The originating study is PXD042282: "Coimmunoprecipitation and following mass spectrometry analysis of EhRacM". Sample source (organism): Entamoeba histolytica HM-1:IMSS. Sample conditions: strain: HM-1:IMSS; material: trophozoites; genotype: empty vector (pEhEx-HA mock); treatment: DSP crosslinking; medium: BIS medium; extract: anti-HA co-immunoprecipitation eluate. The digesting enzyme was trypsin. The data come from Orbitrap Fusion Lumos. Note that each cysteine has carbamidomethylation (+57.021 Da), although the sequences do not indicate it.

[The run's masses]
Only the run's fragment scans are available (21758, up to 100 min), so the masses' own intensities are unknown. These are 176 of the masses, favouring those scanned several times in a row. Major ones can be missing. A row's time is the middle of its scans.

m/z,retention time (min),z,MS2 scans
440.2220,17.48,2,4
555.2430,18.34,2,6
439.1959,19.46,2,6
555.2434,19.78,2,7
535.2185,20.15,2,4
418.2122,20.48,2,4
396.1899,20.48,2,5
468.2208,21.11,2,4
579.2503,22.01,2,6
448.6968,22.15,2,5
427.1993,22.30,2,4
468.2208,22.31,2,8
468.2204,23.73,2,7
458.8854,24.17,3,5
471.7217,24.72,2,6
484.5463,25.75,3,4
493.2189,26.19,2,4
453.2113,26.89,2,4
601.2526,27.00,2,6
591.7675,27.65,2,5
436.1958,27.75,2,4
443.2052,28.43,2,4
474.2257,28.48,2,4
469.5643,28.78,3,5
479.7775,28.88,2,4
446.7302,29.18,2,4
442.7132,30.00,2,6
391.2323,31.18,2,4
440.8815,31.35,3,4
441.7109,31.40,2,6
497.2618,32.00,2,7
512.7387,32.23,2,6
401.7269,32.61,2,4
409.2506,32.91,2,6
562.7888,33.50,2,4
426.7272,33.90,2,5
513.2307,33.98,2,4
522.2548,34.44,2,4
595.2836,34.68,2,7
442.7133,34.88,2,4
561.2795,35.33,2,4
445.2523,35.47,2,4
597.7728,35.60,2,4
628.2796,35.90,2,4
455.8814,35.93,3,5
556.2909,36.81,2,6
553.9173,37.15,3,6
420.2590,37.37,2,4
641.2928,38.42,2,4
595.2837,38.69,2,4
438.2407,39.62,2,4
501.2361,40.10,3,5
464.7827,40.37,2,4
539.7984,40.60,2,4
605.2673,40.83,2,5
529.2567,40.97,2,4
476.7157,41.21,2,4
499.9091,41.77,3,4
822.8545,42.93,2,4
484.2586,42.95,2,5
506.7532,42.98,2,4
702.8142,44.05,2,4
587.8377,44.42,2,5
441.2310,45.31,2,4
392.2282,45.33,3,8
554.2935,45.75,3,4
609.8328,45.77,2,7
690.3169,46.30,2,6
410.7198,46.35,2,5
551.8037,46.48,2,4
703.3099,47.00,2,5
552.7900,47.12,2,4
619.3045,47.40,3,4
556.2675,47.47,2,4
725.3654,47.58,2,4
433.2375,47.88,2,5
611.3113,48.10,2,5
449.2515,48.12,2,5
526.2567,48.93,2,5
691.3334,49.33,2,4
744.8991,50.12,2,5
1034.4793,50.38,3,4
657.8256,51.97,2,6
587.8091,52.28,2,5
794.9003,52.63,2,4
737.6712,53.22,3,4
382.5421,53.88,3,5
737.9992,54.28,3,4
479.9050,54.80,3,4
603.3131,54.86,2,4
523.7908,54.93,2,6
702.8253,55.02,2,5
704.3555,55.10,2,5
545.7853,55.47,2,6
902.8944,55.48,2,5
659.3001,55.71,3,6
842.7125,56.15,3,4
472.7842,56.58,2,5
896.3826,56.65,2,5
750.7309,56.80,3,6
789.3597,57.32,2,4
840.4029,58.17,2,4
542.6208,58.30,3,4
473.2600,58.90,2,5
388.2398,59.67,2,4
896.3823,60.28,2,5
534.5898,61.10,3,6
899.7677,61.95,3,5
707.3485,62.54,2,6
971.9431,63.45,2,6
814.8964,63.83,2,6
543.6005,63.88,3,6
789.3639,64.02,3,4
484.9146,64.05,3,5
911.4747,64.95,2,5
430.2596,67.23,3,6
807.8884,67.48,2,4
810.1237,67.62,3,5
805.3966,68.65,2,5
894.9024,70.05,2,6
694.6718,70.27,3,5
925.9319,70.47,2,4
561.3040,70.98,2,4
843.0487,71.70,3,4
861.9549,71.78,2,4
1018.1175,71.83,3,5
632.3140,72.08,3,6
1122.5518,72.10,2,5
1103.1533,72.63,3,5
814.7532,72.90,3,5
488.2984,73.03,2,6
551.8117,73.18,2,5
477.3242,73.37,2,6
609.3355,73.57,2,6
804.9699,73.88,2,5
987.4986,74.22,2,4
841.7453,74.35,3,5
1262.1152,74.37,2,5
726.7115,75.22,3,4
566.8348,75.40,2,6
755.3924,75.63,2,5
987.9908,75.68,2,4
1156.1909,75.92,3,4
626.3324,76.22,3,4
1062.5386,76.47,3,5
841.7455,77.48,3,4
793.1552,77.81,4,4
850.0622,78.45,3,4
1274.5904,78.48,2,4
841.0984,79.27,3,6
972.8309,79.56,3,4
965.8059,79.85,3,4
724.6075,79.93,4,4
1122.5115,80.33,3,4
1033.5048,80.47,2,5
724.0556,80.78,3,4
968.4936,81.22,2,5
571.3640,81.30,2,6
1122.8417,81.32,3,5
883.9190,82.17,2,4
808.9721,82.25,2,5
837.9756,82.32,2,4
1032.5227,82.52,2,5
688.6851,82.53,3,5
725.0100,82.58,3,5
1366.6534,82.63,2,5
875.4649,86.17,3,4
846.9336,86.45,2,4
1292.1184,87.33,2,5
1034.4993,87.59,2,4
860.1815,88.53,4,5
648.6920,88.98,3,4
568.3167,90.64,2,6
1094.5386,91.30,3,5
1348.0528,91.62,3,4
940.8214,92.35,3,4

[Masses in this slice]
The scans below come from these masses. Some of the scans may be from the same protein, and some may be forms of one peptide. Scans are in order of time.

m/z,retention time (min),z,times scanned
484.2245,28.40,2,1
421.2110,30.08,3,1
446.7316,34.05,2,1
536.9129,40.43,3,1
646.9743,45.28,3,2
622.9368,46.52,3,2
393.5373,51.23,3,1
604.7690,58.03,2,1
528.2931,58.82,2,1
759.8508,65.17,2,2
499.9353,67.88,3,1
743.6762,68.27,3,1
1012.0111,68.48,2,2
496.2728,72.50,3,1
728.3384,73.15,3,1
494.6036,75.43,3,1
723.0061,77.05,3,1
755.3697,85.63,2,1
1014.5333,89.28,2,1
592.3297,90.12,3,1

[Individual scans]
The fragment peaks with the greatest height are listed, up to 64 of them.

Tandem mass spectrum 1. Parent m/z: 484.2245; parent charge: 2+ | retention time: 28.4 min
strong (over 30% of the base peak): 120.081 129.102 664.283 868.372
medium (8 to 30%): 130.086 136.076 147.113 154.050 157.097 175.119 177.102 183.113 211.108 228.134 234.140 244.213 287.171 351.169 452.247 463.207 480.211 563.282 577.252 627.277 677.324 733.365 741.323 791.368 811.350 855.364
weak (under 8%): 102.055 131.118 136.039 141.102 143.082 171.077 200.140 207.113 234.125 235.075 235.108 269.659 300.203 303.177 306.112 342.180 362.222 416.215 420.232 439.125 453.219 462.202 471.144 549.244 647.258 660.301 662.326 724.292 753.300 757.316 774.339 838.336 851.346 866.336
Possible identities: {"VGFSNCQR": 0.99}
Source protein: Uncharacterized protein (EHI_069350, C4LWM3)
Peak assignments:
ion	m/z
imm. F	120.081
a2	129.102
b2	157.097
y1	175.119
internal-FS-28	207.113
internal-FS	235.108
y2	303.177
y3	463.207
y4	577.252
b6-18	647.258
y5	664.283
y6	811.350
y7-17	851.346
y7	868.372

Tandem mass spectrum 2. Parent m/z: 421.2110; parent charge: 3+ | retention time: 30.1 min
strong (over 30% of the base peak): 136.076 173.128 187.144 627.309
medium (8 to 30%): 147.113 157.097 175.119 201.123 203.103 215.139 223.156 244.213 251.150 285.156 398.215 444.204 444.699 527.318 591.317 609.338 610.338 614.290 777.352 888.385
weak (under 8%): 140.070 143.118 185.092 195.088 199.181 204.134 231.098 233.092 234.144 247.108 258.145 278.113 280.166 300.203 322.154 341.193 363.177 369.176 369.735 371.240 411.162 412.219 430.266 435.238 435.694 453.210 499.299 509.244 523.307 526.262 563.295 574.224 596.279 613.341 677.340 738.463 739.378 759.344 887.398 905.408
Possible identities: {"SIGVQYSEGHGK": 0.99}
Source protein: Haloacid dehalogenase-like hydrolase domain-containing protein (EHI_153750, C4LSF5)
Peak assignments:
ion	m/z
imm. Y	136.076
y1	147.113
internal-GV	157.097
a2	173.128
internal-GH	195.088
b2	201.123
y2	204.134
b3	258.145
internal-GVQ	285.156
y3	341.193
y4	398.215
internal-SEGH	411.162
y8-18(2+)	444.204
y8-17(2+)	444.699
y8(2+)	453.210
y5-18	509.244
y6-18	596.279
y6	614.290
y7-18	759.344
y7	777.352
y8-18	887.398
y8-17	888.385
y8	905.408

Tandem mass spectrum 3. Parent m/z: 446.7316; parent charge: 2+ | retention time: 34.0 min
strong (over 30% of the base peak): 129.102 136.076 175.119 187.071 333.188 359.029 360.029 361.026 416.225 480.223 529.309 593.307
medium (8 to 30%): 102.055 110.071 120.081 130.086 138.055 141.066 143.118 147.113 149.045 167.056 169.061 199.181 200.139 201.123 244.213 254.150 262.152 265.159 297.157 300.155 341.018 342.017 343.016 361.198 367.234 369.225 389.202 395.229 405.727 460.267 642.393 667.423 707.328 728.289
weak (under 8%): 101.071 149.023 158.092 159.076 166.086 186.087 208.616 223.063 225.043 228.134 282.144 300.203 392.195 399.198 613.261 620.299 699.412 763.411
Possible identities: {"EGLIM[Oxidation]ASR": 0.99}
Source protein: Haloacid dehalogenase-like hydrolase domain-containing protein (EHI_153750, C4LSF5)
Peak assignments:
ion	m/z
a1	102.055
y1-17	158.092
a2	159.076
b2-18	169.061
y1	175.119
b2	187.071
y2	262.152
y5-64(2+)	265.159
b3-18	282.144
y5(2+)	297.157
b3	300.155
y3	333.188
b4-18	395.229
y4-64	416.225
y4	480.223
y5-64	529.309
y5	593.307
y6-64	642.393
y7-64	699.412
y7	763.411

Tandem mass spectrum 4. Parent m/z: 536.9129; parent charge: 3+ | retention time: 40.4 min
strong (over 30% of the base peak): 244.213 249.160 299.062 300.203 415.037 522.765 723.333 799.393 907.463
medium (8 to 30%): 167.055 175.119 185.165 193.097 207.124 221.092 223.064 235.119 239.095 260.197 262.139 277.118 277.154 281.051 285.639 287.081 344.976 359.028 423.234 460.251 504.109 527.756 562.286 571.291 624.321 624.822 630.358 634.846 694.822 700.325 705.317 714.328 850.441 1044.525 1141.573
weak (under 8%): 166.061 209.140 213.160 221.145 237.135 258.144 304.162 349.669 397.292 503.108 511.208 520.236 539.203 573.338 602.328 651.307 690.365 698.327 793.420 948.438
Possible identities: {"YGSCPHGGYGLGVER": 0.99}
Source protein: asparagine--tRNA ligase (EHI_126920, C4LWW8)
Peak assignments:
ion	m/z
y1	175.119
a2	193.097
b2	221.092
y2	304.162
y4	460.251
y10(2+)	522.765
y11-18(2+)	562.286
y11(2+)	571.291
y5	573.338
y6	630.358
y12(2+)	651.307
y13(2+)	694.822
y14-18(2+)	714.328
y14(2+)	723.333
y7	793.420
y8	850.441
y9	907.463
y10	1044.525
y11	1141.573

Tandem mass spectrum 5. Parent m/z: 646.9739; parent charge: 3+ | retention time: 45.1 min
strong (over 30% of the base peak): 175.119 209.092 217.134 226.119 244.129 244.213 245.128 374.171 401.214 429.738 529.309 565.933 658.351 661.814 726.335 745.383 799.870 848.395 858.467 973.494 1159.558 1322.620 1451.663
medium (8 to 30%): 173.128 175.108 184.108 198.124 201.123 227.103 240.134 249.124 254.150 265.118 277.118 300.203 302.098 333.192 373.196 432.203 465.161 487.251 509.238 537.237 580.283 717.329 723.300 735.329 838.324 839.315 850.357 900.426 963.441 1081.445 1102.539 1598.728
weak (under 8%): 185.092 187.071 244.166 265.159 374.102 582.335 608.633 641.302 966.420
Possible identities: {"DKPFEYGEDISEKPER": 0.99}
Source protein: asparagine--tRNA ligase (EHI_126920, C4LWW8)
Peak assignments:
ion	m/z
internal-IS-28	173.128
y1	175.119
internal-GE	187.071
internal-IS	201.123
internal-PF-28	217.134
b2-18	226.119
b2-17	227.103
b2	244.129
internal-PF	245.128
internal-FE-28	249.124
y4(2+)	265.159
internal-FE	277.118
internal-GED	302.098
y6(2+)	373.196
internal-PFE	374.171
y3	401.214
y7(2+)	429.738
internal-YGED	465.161
y8(2+)	487.251
y4	529.309
internal-PFEY	537.237
y14(3+)	565.933
y10(2+)	580.283
y15(3+)	608.633
precursor-17(3+)	641.302
y5	658.351
y11(2+)	661.814
y12-18(2+)	717.329
internal-PFEYGE	723.300
y12(2+)	726.335
y6	745.383
y13(2+)	799.870
y14(2+)	848.395
y7	858.467
b8	966.420
y8	973.494
b9	1081.445
y9	1102.539
y10	1159.558
y11	1322.620
y12	1451.663
y13	1598.728

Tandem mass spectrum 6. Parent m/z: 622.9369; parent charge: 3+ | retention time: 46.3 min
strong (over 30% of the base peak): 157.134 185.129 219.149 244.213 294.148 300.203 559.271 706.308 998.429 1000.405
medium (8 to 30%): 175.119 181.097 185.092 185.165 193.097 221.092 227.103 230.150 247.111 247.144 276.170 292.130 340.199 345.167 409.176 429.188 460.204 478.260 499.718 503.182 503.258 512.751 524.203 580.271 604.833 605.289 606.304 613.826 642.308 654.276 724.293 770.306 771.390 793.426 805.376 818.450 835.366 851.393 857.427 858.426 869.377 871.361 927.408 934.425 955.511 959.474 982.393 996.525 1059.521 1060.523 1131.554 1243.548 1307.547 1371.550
Possible identities: {"YGFKPEEM[Oxidation]VMVDDM[Dioxidation]K": 0.30, "YGFKPEEM[Oxidation]VM[Dioxidation]VDDMK": 0.05}
Source protein: Haloacid dehalogenase-like hydrolase domain-containing protein (EHI_153750, C4LSF5), if the peptide is right
Peak assignments (best match):
ion	m/z
a2	193.097
b2	221.092
b8(2+)	499.718
y6	770.306
b7	851.393
y7	869.377
b8-64	934.425
b8	998.429
y11-64	1307.547
y11	1371.550

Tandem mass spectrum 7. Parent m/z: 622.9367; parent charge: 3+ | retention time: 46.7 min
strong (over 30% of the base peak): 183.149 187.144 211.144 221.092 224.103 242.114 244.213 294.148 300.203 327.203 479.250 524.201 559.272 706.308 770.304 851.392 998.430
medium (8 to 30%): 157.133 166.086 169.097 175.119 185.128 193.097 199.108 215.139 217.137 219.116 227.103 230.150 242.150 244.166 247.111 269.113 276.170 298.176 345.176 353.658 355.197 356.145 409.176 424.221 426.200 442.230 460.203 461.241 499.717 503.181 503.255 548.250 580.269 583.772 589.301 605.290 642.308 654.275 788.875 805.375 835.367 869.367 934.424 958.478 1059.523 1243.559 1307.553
Possible identities: no confident match

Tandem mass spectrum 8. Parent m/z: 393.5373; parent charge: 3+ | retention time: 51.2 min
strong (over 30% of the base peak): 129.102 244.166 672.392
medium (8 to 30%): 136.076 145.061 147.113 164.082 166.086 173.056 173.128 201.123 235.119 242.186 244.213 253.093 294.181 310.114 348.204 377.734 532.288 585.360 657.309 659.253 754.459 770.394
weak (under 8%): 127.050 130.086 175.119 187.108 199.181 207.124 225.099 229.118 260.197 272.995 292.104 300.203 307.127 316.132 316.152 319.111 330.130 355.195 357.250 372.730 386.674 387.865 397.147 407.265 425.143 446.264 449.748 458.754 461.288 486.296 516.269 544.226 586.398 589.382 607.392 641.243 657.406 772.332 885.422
Possible identities: {"NNYKHDFLK": 0.60}
Source protein: Uncharacterized protein (EHI_069350, C4LWM3), if the peptide is right
Peak assignments:
ion	m/z
y1-18	129.102
y1-17	130.086
imm. Y	136.076
y1	147.113
y2-18	242.186
y2	260.197
b6(2+)	386.674
precursor-17(3+)	387.865
y3	407.265
b5	657.309
b6	772.332

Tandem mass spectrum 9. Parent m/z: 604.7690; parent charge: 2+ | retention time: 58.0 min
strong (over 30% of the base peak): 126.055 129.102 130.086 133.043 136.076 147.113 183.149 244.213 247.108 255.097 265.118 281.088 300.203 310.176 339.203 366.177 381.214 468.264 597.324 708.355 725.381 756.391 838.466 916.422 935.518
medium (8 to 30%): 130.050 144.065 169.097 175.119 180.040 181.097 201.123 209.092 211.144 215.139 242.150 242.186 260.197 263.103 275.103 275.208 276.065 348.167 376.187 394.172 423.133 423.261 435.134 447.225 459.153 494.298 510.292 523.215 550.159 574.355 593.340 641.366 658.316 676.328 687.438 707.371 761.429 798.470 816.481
Possible identities: {"EYCDFIAYK": 0.99}
Source protein: Haloacid dehalogenase-like hydrolase domain-containing protein (EHI_153750, C4LSF5)
Peak assignments:
ion	m/z
y1-18	129.102
y1-17	130.086
imm. C(cam)	133.043
imm. Y	136.076
y1	147.113
a2	265.118
b2-18	275.103
y2	310.176
internal-DFI	376.187
y3	381.214
internal-CDF	423.133
b3-18	435.134
internal-DFIA	447.225
y4	494.298
b4-18	550.159
y5	641.366
y6	756.391
y7	916.422

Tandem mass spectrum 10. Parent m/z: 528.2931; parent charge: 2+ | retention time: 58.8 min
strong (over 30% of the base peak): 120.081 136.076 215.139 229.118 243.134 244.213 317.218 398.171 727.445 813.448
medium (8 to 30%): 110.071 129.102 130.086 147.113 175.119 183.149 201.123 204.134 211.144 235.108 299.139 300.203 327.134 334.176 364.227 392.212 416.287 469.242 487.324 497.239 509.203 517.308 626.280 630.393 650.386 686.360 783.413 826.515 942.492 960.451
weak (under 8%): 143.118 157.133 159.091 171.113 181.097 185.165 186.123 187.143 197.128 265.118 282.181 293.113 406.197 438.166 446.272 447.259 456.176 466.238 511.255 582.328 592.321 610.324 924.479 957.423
Possible identities: {"IEYYAVLGK": 0.99}
Source protein: 60S ribosomal protein L30, putative (EHI_192800, C4M919)
Peak assignments:
ion	m/z
y1-18	129.102
y1-17	130.086
imm. Y	136.076
internal-AV-28	143.118
y1	147.113
internal-AV	171.113
y2-18	186.123
y2	204.134
a2	215.139
internal-YA	235.108
b2	243.134
internal-EY-28	265.118
internal-EY	293.113
internal-YY-28	299.139
y3	317.218
internal-YY	327.134
internal-YAV	334.176
internal-YYA	398.171
b3	406.197
y4	416.287
internal-EYY-18	438.166
internal-YAVL	447.259
internal-EYY	456.176
y5	487.324
internal-YYAV	497.239
y6	650.386
y7	813.448
y8-18	924.479
y8	942.492

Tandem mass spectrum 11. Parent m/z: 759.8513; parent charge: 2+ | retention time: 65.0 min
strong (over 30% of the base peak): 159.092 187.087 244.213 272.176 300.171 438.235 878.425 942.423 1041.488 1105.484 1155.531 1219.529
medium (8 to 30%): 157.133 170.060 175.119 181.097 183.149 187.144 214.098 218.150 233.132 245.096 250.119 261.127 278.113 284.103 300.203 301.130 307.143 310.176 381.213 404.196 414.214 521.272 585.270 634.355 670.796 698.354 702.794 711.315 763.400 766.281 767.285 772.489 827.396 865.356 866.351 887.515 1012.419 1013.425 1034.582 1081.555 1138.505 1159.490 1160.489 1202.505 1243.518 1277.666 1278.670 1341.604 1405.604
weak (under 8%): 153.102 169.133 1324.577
Possible identities: {"IWNYDELM[Oxidation]GAYK": 0.99}
Source protein: asparagine--tRNA ligase (EHI_126920, C4LWW8)
Peak assignments:
ion	m/z
imm. W	159.092
internal-LM[Oxidation]-28	233.132
internal-NY-28	250.119
internal-LM[Oxidation]	261.127
a2	272.176
internal-NY	278.113
b2	300.171
internal-WN	301.130
y2	310.176
y3	381.213
b3	414.214
y4	438.235
y5-64	521.272
y5	585.270
y6-64	634.355
y6	698.354
y7-64	763.400
y7	827.396
y8-64	878.425
y8	942.423
y9-64	1041.488
y9	1105.484
y10-64	1155.531
y10-17	1202.505
y10	1219.529
y11-64	1341.604
y11	1405.604

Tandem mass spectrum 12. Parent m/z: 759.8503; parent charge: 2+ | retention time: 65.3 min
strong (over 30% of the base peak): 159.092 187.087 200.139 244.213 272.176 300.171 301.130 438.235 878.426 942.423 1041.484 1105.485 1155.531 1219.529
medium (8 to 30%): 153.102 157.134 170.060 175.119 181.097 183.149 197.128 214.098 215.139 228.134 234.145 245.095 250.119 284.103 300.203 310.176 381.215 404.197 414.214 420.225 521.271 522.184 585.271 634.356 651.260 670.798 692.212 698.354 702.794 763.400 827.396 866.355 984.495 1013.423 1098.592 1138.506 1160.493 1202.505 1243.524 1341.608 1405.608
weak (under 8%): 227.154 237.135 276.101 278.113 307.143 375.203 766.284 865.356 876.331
The same precursor as scan 11 and at about the same time. Shared peaks include scan 11's y4, y5, y6, y7, y8, y9, y10 and y11.
Possible identities: {"IWNYDELM[Oxidation]GAYK": 0.99}
Source protein: asparagine--tRNA ligase (EHI_126920, C4LWW8)
Peak assignments:
ion	m/z
imm. W	159.092
internal-NY-28	250.119
a2	272.176
internal-M[Oxidation]GA	276.101
internal-NY	278.113
b2	300.171
internal-WN	301.130
y2	310.176
y3	381.215
b3	414.214
y4-18	420.225
y4	438.235
y5-64	521.271
internal-NYDE	522.184
y5	585.271
y6-64	634.356
y6	698.354
y7-64	763.400
y7	827.396
y8-64	878.426
y8	942.423
y9-64	1041.484
y9	1105.485
y10-64	1155.531
y10-17	1202.505
y10	1219.529
y11-64	1341.608
y11	1405.608

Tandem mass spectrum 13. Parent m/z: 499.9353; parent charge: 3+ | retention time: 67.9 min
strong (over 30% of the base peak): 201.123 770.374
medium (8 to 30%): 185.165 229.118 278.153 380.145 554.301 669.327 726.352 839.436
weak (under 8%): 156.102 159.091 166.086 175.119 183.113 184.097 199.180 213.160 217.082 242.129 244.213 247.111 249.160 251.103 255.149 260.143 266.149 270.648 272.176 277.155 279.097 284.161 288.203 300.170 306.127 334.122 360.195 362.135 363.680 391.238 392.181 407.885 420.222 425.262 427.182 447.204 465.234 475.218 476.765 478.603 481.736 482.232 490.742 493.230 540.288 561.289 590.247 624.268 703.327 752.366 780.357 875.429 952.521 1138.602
Possible identities: {"LVM[Oxidation]WLLGEDHIR": 0.99}
Source protein: asparagine--tRNA ligase (EHI_126920, C4LWW8)
Peak assignments:
ion	m/z
imm. W	159.091
y1	175.119
a2	185.165
b2	213.160
y4(2+)	270.648
y2	288.203
b3	360.195
y6(2+)	363.680
y7(2+)	420.222
y3	425.262
internal-M[Oxidation]WL	447.204
y8(2+)	476.765
precursor-64(3+)	478.603
y4	540.288
y9-17(2+)	561.289
y5	669.327
y6	726.352
y7	839.436
y8	952.521
y9	1138.602

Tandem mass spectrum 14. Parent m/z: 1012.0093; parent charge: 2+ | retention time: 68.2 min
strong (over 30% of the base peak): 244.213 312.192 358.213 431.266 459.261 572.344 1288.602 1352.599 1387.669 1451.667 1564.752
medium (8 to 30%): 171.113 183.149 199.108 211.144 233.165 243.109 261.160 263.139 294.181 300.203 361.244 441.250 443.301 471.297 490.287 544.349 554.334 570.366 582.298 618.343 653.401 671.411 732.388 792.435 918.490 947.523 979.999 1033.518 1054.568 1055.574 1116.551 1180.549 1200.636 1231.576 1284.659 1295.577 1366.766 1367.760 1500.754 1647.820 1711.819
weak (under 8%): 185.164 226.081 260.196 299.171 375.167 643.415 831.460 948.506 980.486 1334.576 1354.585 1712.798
Possible identities: {"TPLFIVGDM[Oxidation]DSVNQETIK": 0.99}
Source protein: Thiamine pyrophosphokinase, putative (EHI_148290, C4LSZ9)
Peak assignments:
ion	m/z
a2	171.113
internal-PL-28	183.149
b2	199.108
internal-PL	211.144
internal-LF-28	233.165
internal-NQ	243.109
y2	260.196
internal-LF	261.160
b3-18	294.181
b3	312.192
internal-PLF	358.213
y3	361.244
a4	431.266
b4-18	441.250
b4	459.261
internal-PLFI	471.297
y4	490.287
a5	544.349
b5-18	554.334
internal-PLFIV	570.366
b5	572.344
y5	618.343
a6	643.415
b6-18	653.401
b6	671.411
y6	732.388
y7	831.460
y8	918.490
y9	1033.518
y10-64	1116.551
y10	1180.549
y11-64	1231.576
y12-64	1288.602
y11	1295.577
y12-18	1334.576
y12	1352.599
y13-64	1387.669
y13	1451.667
y14-64	1500.754
y14	1564.752
y15-64	1647.820
y15	1711.819

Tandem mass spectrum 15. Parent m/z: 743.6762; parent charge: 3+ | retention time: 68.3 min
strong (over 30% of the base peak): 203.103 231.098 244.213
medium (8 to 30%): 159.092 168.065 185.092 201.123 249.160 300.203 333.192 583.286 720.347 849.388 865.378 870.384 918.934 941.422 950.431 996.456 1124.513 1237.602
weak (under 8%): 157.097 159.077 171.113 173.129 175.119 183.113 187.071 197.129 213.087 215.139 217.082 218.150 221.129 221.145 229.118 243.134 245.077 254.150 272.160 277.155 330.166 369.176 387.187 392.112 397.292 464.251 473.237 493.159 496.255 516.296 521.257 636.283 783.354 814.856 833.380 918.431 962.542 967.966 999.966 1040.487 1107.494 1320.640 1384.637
Possible identities: {"TEVGLTDEM[Oxidation]LQFEHSYWK": 0.99}
Source protein: Haloacid dehalogenase-like hydrolase domain-containing protein (EHI_153750, C4LSF5)
Peak assignments:
ion	m/z
internal-VG	157.097
imm. W	159.092
internal-GL	171.113
internal-LT-18	197.129
internal-EV-28	201.123
a2	203.103
b2-18	213.087
internal-LT	215.139
internal-TD	217.082
internal-EV	229.118
b2	231.098
internal-DE	245.077
internal-GLT-18	254.150
internal-GLT	272.160
b3	330.166
y2	333.192
b4-18	369.176
b4	387.187
internal-DEM[Oxidation]	392.112
internal-TDEM[Oxidation]	493.159
y3	496.255
y4	583.286
y5	720.347
y12(2+)	814.856
y13-64(2+)	833.380
y6	849.388
y13(2+)	865.378
y15-64(2+)	918.431
y15-64(2+) 13C	918.934
y15-18(2+)	941.422
y15(2+)	950.431
y16-64(2+)	967.966
y7	996.456
y16(2+)	999.966
y8-17	1107.494
y8	1124.513
y9	1237.602
y10-64	1320.640
y10	1384.637

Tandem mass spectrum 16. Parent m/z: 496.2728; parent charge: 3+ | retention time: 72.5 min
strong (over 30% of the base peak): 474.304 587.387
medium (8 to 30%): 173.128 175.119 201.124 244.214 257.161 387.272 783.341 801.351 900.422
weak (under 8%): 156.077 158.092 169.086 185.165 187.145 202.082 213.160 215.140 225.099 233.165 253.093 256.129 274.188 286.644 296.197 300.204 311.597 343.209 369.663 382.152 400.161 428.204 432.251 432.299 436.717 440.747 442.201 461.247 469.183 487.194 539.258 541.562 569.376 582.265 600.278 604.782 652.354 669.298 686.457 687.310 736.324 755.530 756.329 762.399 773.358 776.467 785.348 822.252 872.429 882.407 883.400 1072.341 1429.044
Possible identities: {"FDHSLSNVLSLVR": 0.99}
Source protein: Thiamine pyrophosphokinase, putative (EHI_148290, C4LSZ9)
Peak assignments:
ion	m/z
y1-17	158.092
internal-SL-28	173.128
y1	175.119
internal-VL-28	185.165
internal-SL	201.124
internal-SN	202.082
internal-VL	213.160
internal-HS	225.099
internal-DH	253.093
y2-17	257.161
y2	274.188
b3-18	382.152
y3	387.272
b3	400.161
b8-17(2+)	442.201
b4-18	469.183
y4	474.304
b4	487.194
y5-18	569.376
b5-18	582.265
y5	587.387
b5	600.278
b6-18	669.298
y6	686.457
b6	687.310
a7	773.358
b7-18	783.341
b7	801.351
a8	872.429
b8-18	882.407
b8-17	883.400
b8	900.422

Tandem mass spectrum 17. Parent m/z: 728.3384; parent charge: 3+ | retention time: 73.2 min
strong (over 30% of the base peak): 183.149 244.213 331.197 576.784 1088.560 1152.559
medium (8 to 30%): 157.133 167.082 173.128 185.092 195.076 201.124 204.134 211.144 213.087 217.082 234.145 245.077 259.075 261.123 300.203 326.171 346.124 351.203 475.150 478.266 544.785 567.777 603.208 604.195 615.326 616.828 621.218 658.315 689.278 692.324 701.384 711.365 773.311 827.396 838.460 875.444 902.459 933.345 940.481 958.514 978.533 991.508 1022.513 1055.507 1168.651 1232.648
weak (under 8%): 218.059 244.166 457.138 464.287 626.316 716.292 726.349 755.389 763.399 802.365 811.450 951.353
Possible identities: {"QM[Oxidation]TDEIGCPIFM[Oxidation]IHFPSK": 0.90}
Source protein: asparagine--tRNA ligase (EHI_126920, C4LWW8)
Peak assignments:
ion	m/z
y2	234.145
b2-17	259.075
y3	331.197
internal-TDE	346.124
b4-17	475.150
y4	478.266
b5-18	603.208
b5-17	604.195
y5	615.326
y10(2+)	616.828
b5	621.218
b6-18	716.292
internal-PIFM[Oxidation]IH	755.389
b7-18	773.311
y7-64	811.450
y7	875.444
b8-18	933.345
b8	951.353
y8-64	958.514
y8	1022.513
y10-64	1168.651
y10	1232.648

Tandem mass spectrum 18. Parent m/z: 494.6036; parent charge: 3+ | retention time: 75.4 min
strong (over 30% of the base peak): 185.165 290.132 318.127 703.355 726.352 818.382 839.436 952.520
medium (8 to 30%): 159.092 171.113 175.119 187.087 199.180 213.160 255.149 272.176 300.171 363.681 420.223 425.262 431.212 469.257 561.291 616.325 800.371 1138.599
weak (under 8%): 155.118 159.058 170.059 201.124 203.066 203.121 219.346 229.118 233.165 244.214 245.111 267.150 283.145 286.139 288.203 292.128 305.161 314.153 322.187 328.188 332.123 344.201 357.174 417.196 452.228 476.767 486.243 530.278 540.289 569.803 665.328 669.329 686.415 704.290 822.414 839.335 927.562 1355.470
Relative to scan 13, the neutral mass is about 16.00 Da lighter. Shared peaks include that scan's y5, y6, y6(2+), y7, y7(2+), y8, y8(2+) and y9. Shifted by that mass: scan 13's b3 to 344.201.
Possible identities: {"LVMWLLGEDHIR": 0.99}
Source protein: asparagine--tRNA ligase (EHI_126920, C4LWW8)
Peak assignments:
ion	m/z
imm. W	159.092
y1	175.119
a2	185.165
b2	213.160
internal-WL-28	272.176
y2	288.203
internal-MW-28	290.132
internal-WL	300.171
internal-MW	318.127
b3	344.201
y6(2+)	363.681
internal-VMW	417.196
y7(2+)	420.223
y3	425.262
internal-MWL	431.212
y8(2+)	476.767
b4	530.278
y4	540.289
y9-17(2+)	561.291
y9(2+)	569.803
y5	669.329
y6	726.352
y7-17	822.414
y7	839.436
y8	952.520
y9	1138.599
Looks chimeric with: GIDSFFFR/2 at m/z 494.75, with b2 171.113, b3 286.139, y2 322.187, y3 469.257, y4 616.325, y5 703.355, y6 818.382

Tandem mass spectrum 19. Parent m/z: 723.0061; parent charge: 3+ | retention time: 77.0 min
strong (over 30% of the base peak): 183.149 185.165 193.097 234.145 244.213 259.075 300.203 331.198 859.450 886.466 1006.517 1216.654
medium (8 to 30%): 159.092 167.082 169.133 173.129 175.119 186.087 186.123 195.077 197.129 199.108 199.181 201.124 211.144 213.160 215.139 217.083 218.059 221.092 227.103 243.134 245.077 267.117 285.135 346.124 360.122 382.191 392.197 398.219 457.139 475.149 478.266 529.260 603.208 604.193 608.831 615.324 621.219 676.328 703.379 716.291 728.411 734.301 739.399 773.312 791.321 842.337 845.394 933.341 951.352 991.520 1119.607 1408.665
Relative to scan 17, the neutral mass is about 16.00 Da lighter. The peaks in common include scan 17's b5, b8, y2, y3, y4 and y5. Shifted by that mass, divided by the ion's charge: that scan's y7 to 859.450, y8 to 1006.517, y10 to 1216.654, y10(2+) to 608.831.
Possible identities: {"QM[Oxidation]TDEIGCPIFMIHFPSK": 0.99}
Source protein: asparagine--tRNA ligase (EHI_126920, C4LWW8)
Peak assignments:
ion	m/z
y2	234.145
b2-17	259.075
y3	331.198
internal-TDE	346.124
b3-17	360.122
internal-MIH	382.191
internal-IFM	392.197
internal-IHF	398.219
b4-17	475.149
y4	478.266
internal-FMIH	529.260
b5-18	603.208
b5-17	604.193
y10(2+)	608.831
y5	615.324
b5	621.219
b6-18	716.291
y6	728.411
b6	734.301
internal-PIFMIH	739.399
b7-18	773.312
b7	791.321
y7	859.450
b8-18	933.341
b8	951.352
y8	1006.517
y9	1119.607
y10	1216.654

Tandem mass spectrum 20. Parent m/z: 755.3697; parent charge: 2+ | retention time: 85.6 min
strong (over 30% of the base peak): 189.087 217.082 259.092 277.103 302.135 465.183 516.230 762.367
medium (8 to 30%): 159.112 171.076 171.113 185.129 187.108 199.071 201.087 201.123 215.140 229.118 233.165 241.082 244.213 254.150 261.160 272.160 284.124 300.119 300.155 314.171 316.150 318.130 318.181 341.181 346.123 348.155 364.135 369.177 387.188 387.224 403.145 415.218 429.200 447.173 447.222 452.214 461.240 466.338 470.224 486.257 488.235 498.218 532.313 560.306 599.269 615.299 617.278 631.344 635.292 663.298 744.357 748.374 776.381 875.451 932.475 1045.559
Possible identities: {"VSDIAEFIGLTSEE": 0.99}
Source protein: Haloacid dehalogenase-like hydrolase domain-containing protein (EHI_153750, C4LSF5)
Peak assignments:
ion	m/z
a2	159.112
internal-TS-18	171.076
internal-IG	171.113
internal-IA	185.129
b2	187.108
internal-TS	189.087
internal-SE-18	199.071
internal-AE	201.087
internal-DI-28	201.123
internal-LT	215.140
internal-SE	217.082
internal-DI	229.118
internal-FI-28	233.165
internal-GLT-18	254.150
y2-18	259.092
internal-FI	261.160
internal-GLT	272.160
y2	277.103
b3-18	284.124
internal-TSE-18	300.119
internal-DIA	300.155
b3	302.135
internal-IAE	314.171
internal-SDI	316.150
internal-TSE	318.130
internal-FIG	318.181
y3-18	346.123
internal-AEF	348.155
y3	364.135
internal-SDIA	387.188
a4	387.224
b4	415.218
internal-DIAE	429.200
y4-18	447.173
internal-EFIG	447.222
internal-IAEF	461.240
y4	465.183
b5	486.257
b6	615.299
y6-18	617.278
y6	635.292
b7-18	744.357
y7	748.374
b7	762.367
b8	875.451
b9	932.475
b10	1045.559

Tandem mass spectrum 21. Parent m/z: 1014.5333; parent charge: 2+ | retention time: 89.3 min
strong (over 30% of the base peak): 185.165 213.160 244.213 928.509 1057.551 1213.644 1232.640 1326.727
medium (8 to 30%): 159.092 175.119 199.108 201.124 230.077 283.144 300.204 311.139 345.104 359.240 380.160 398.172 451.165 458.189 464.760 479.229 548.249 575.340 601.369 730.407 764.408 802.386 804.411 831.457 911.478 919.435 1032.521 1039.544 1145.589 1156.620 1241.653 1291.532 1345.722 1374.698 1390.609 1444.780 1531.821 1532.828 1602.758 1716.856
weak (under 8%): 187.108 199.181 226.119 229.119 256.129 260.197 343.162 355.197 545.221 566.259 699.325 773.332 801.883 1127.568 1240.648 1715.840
Possible identities: {"YFSVSVLSIIDGGDSDILK": 0.99}
Source protein: 60S ribosomal protein L30, putative (EHI_192800, C4M919)
Peak assignments:
ion	m/z
internal-DGG	230.077
y2	260.197
a2	283.144
b2	311.139
internal-IDGG	343.162
internal-DGGD	345.104
b3-18	380.160
b3	398.172
b4-18	479.229
b5-18	566.259
y5	575.340
y8	804.411
y9	919.435
y10	1032.521
y12	1232.640
y13	1345.722
y14	1444.780
y15	1531.821
y15 13C	1532.828

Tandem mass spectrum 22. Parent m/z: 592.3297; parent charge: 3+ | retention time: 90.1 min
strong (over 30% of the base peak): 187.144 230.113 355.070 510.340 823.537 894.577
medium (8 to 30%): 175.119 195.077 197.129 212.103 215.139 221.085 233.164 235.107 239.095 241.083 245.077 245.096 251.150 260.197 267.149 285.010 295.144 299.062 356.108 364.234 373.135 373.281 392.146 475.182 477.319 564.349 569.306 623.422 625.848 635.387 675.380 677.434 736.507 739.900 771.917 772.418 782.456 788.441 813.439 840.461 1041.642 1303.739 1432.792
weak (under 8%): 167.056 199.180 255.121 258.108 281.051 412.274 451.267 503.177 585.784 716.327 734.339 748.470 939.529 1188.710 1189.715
Possible identities: {"ITQEDFFASLIHLIK": 0.99}
Source protein: Ras-GEF domain-containing protein (EHI_048620, C4M2X5)
Peak assignments:
ion	m/z
y3(2+)	187.144
b2-18	197.129
b2	215.139
y2	260.197
internal-LIH	364.234
internal-QED	373.135
y3	373.281
internal-EDF	392.146
y7(2+)	412.274
internal-SLIH	451.267
internal-LIHL	477.319
y4	510.340
y5	623.422
b6-18	716.327
b6	734.339
y6	736.507
y13-18(2+)	771.917
y13-17(2+)	772.418
y7	823.537
y8	894.577
y9	1041.642
y10	1188.710
y10 13C	1189.715
y11	1303.739
y12	1432.792

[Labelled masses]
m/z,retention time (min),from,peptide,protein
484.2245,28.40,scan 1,VGFSNCQR,Uncharacterized protein (C4LWM3)
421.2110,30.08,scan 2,SIGVQYSEGHGK,Haloacid dehalogenase-like hydrolase domain-containing protein (C4LSF5)
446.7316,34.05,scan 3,EGLIM[Oxidation]ASR,Haloacid dehalogenase-like hydrolase domain-containing protein (C4LSF5)
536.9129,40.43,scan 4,YGSCPHGGYGLGVER,asparagine--tRNA ligase (C4LWW8)
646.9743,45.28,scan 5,DKPFEYGEDISEKPER,asparagine--tRNA ligase (C4LWW8)
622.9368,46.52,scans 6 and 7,YGFKPEEM[Oxidation]VMVDDM[Dioxidation]K (only a guess),"Haloacid dehalogenase-like hydrolase domain-containing protein (C4LSF5), if the peptide is right"
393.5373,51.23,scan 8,NNYKHDFLK (uncertain),"Uncharacterized protein (C4LWM3), if the peptide is right"
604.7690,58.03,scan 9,EYCDFIAYK,Haloacid dehalogenase-like hydrolase domain-containing protein (C4LSF5)
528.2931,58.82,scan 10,IEYYAVLGK,"60S ribosomal protein L30, putative (C4M919)"
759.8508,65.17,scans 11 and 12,IWNYDELM[Oxidation]GAYK,asparagine--tRNA ligase (C4LWW8)
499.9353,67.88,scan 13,LVM[Oxidation]WLLGEDHIR,asparagine--tRNA ligase (C4LWW8)
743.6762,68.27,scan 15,TEVGLTDEM[Oxidation]LQFEHSYWK,Haloacid dehalogenase-like hydrolase domain-containing protein (C4LSF5)
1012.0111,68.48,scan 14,TPLFIVGDM[Oxidation]DSVNQETIK,"Thiamine pyrophosphokinase, putative (C4LSZ9)"
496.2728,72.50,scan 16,FDHSLSNVLSLVR,"Thiamine pyrophosphokinase, putative (C4LSZ9)"
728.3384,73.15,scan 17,QM[Oxidation]TDEIGCPIFM[Oxidation]IHFPSK,asparagine--tRNA ligase (C4LWW8)
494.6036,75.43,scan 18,LVMWLLGEDHIR,asparagine--tRNA ligase (C4LWW8)
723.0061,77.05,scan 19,QM[Oxidation]TDEIGCPIFMIHFPSK,asparagine--tRNA ligase (C4LWW8)
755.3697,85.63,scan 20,VSDIAEFIGLTSEE,Haloacid dehalogenase-like hydrolase domain-containing protein (C4LSF5)
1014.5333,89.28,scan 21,YFSVSVLSIIDGGDSDILK,"60S ribosomal protein L30, putative (C4M919)"
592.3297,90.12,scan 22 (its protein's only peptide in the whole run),ITQEDFFASLIHLIK,Ras-GEF domain-containing protein (C4M2X5) (rests on one peptide)

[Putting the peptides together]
- Scans 2, 3, 9, 15 and 20: 5 peptides of Haloacid dehalogenase-like hydrolase domain-containing protein (EHI_153750, C4LSF5). These scans cover residues 60-77, 174-181, 187-198 and 205-227 of its 227 residues. Scan 6 may belong here too.
- Scans 4, 5, 11, 12, 13, 17, 18 and 19: 5 peptides of asparagine--tRNA ligase (EHI_126920, C4LWW8). These scans cover residues 313-346, 382-393 and 411-437 of its 451 residues.
- Scans 10 and 21: 2 peptides of 60S ribosomal protein L30, putative (EHI_192800, C4M919). These scans cover residues 60-68 and 88-106 of its 109 residues.
- Scans 14 and 16: 2 peptides of Thiamine pyrophosphokinase, putative (EHI_148290, C4LSZ9). These scans cover residues 50-67 and 111-123 of its 220 residues.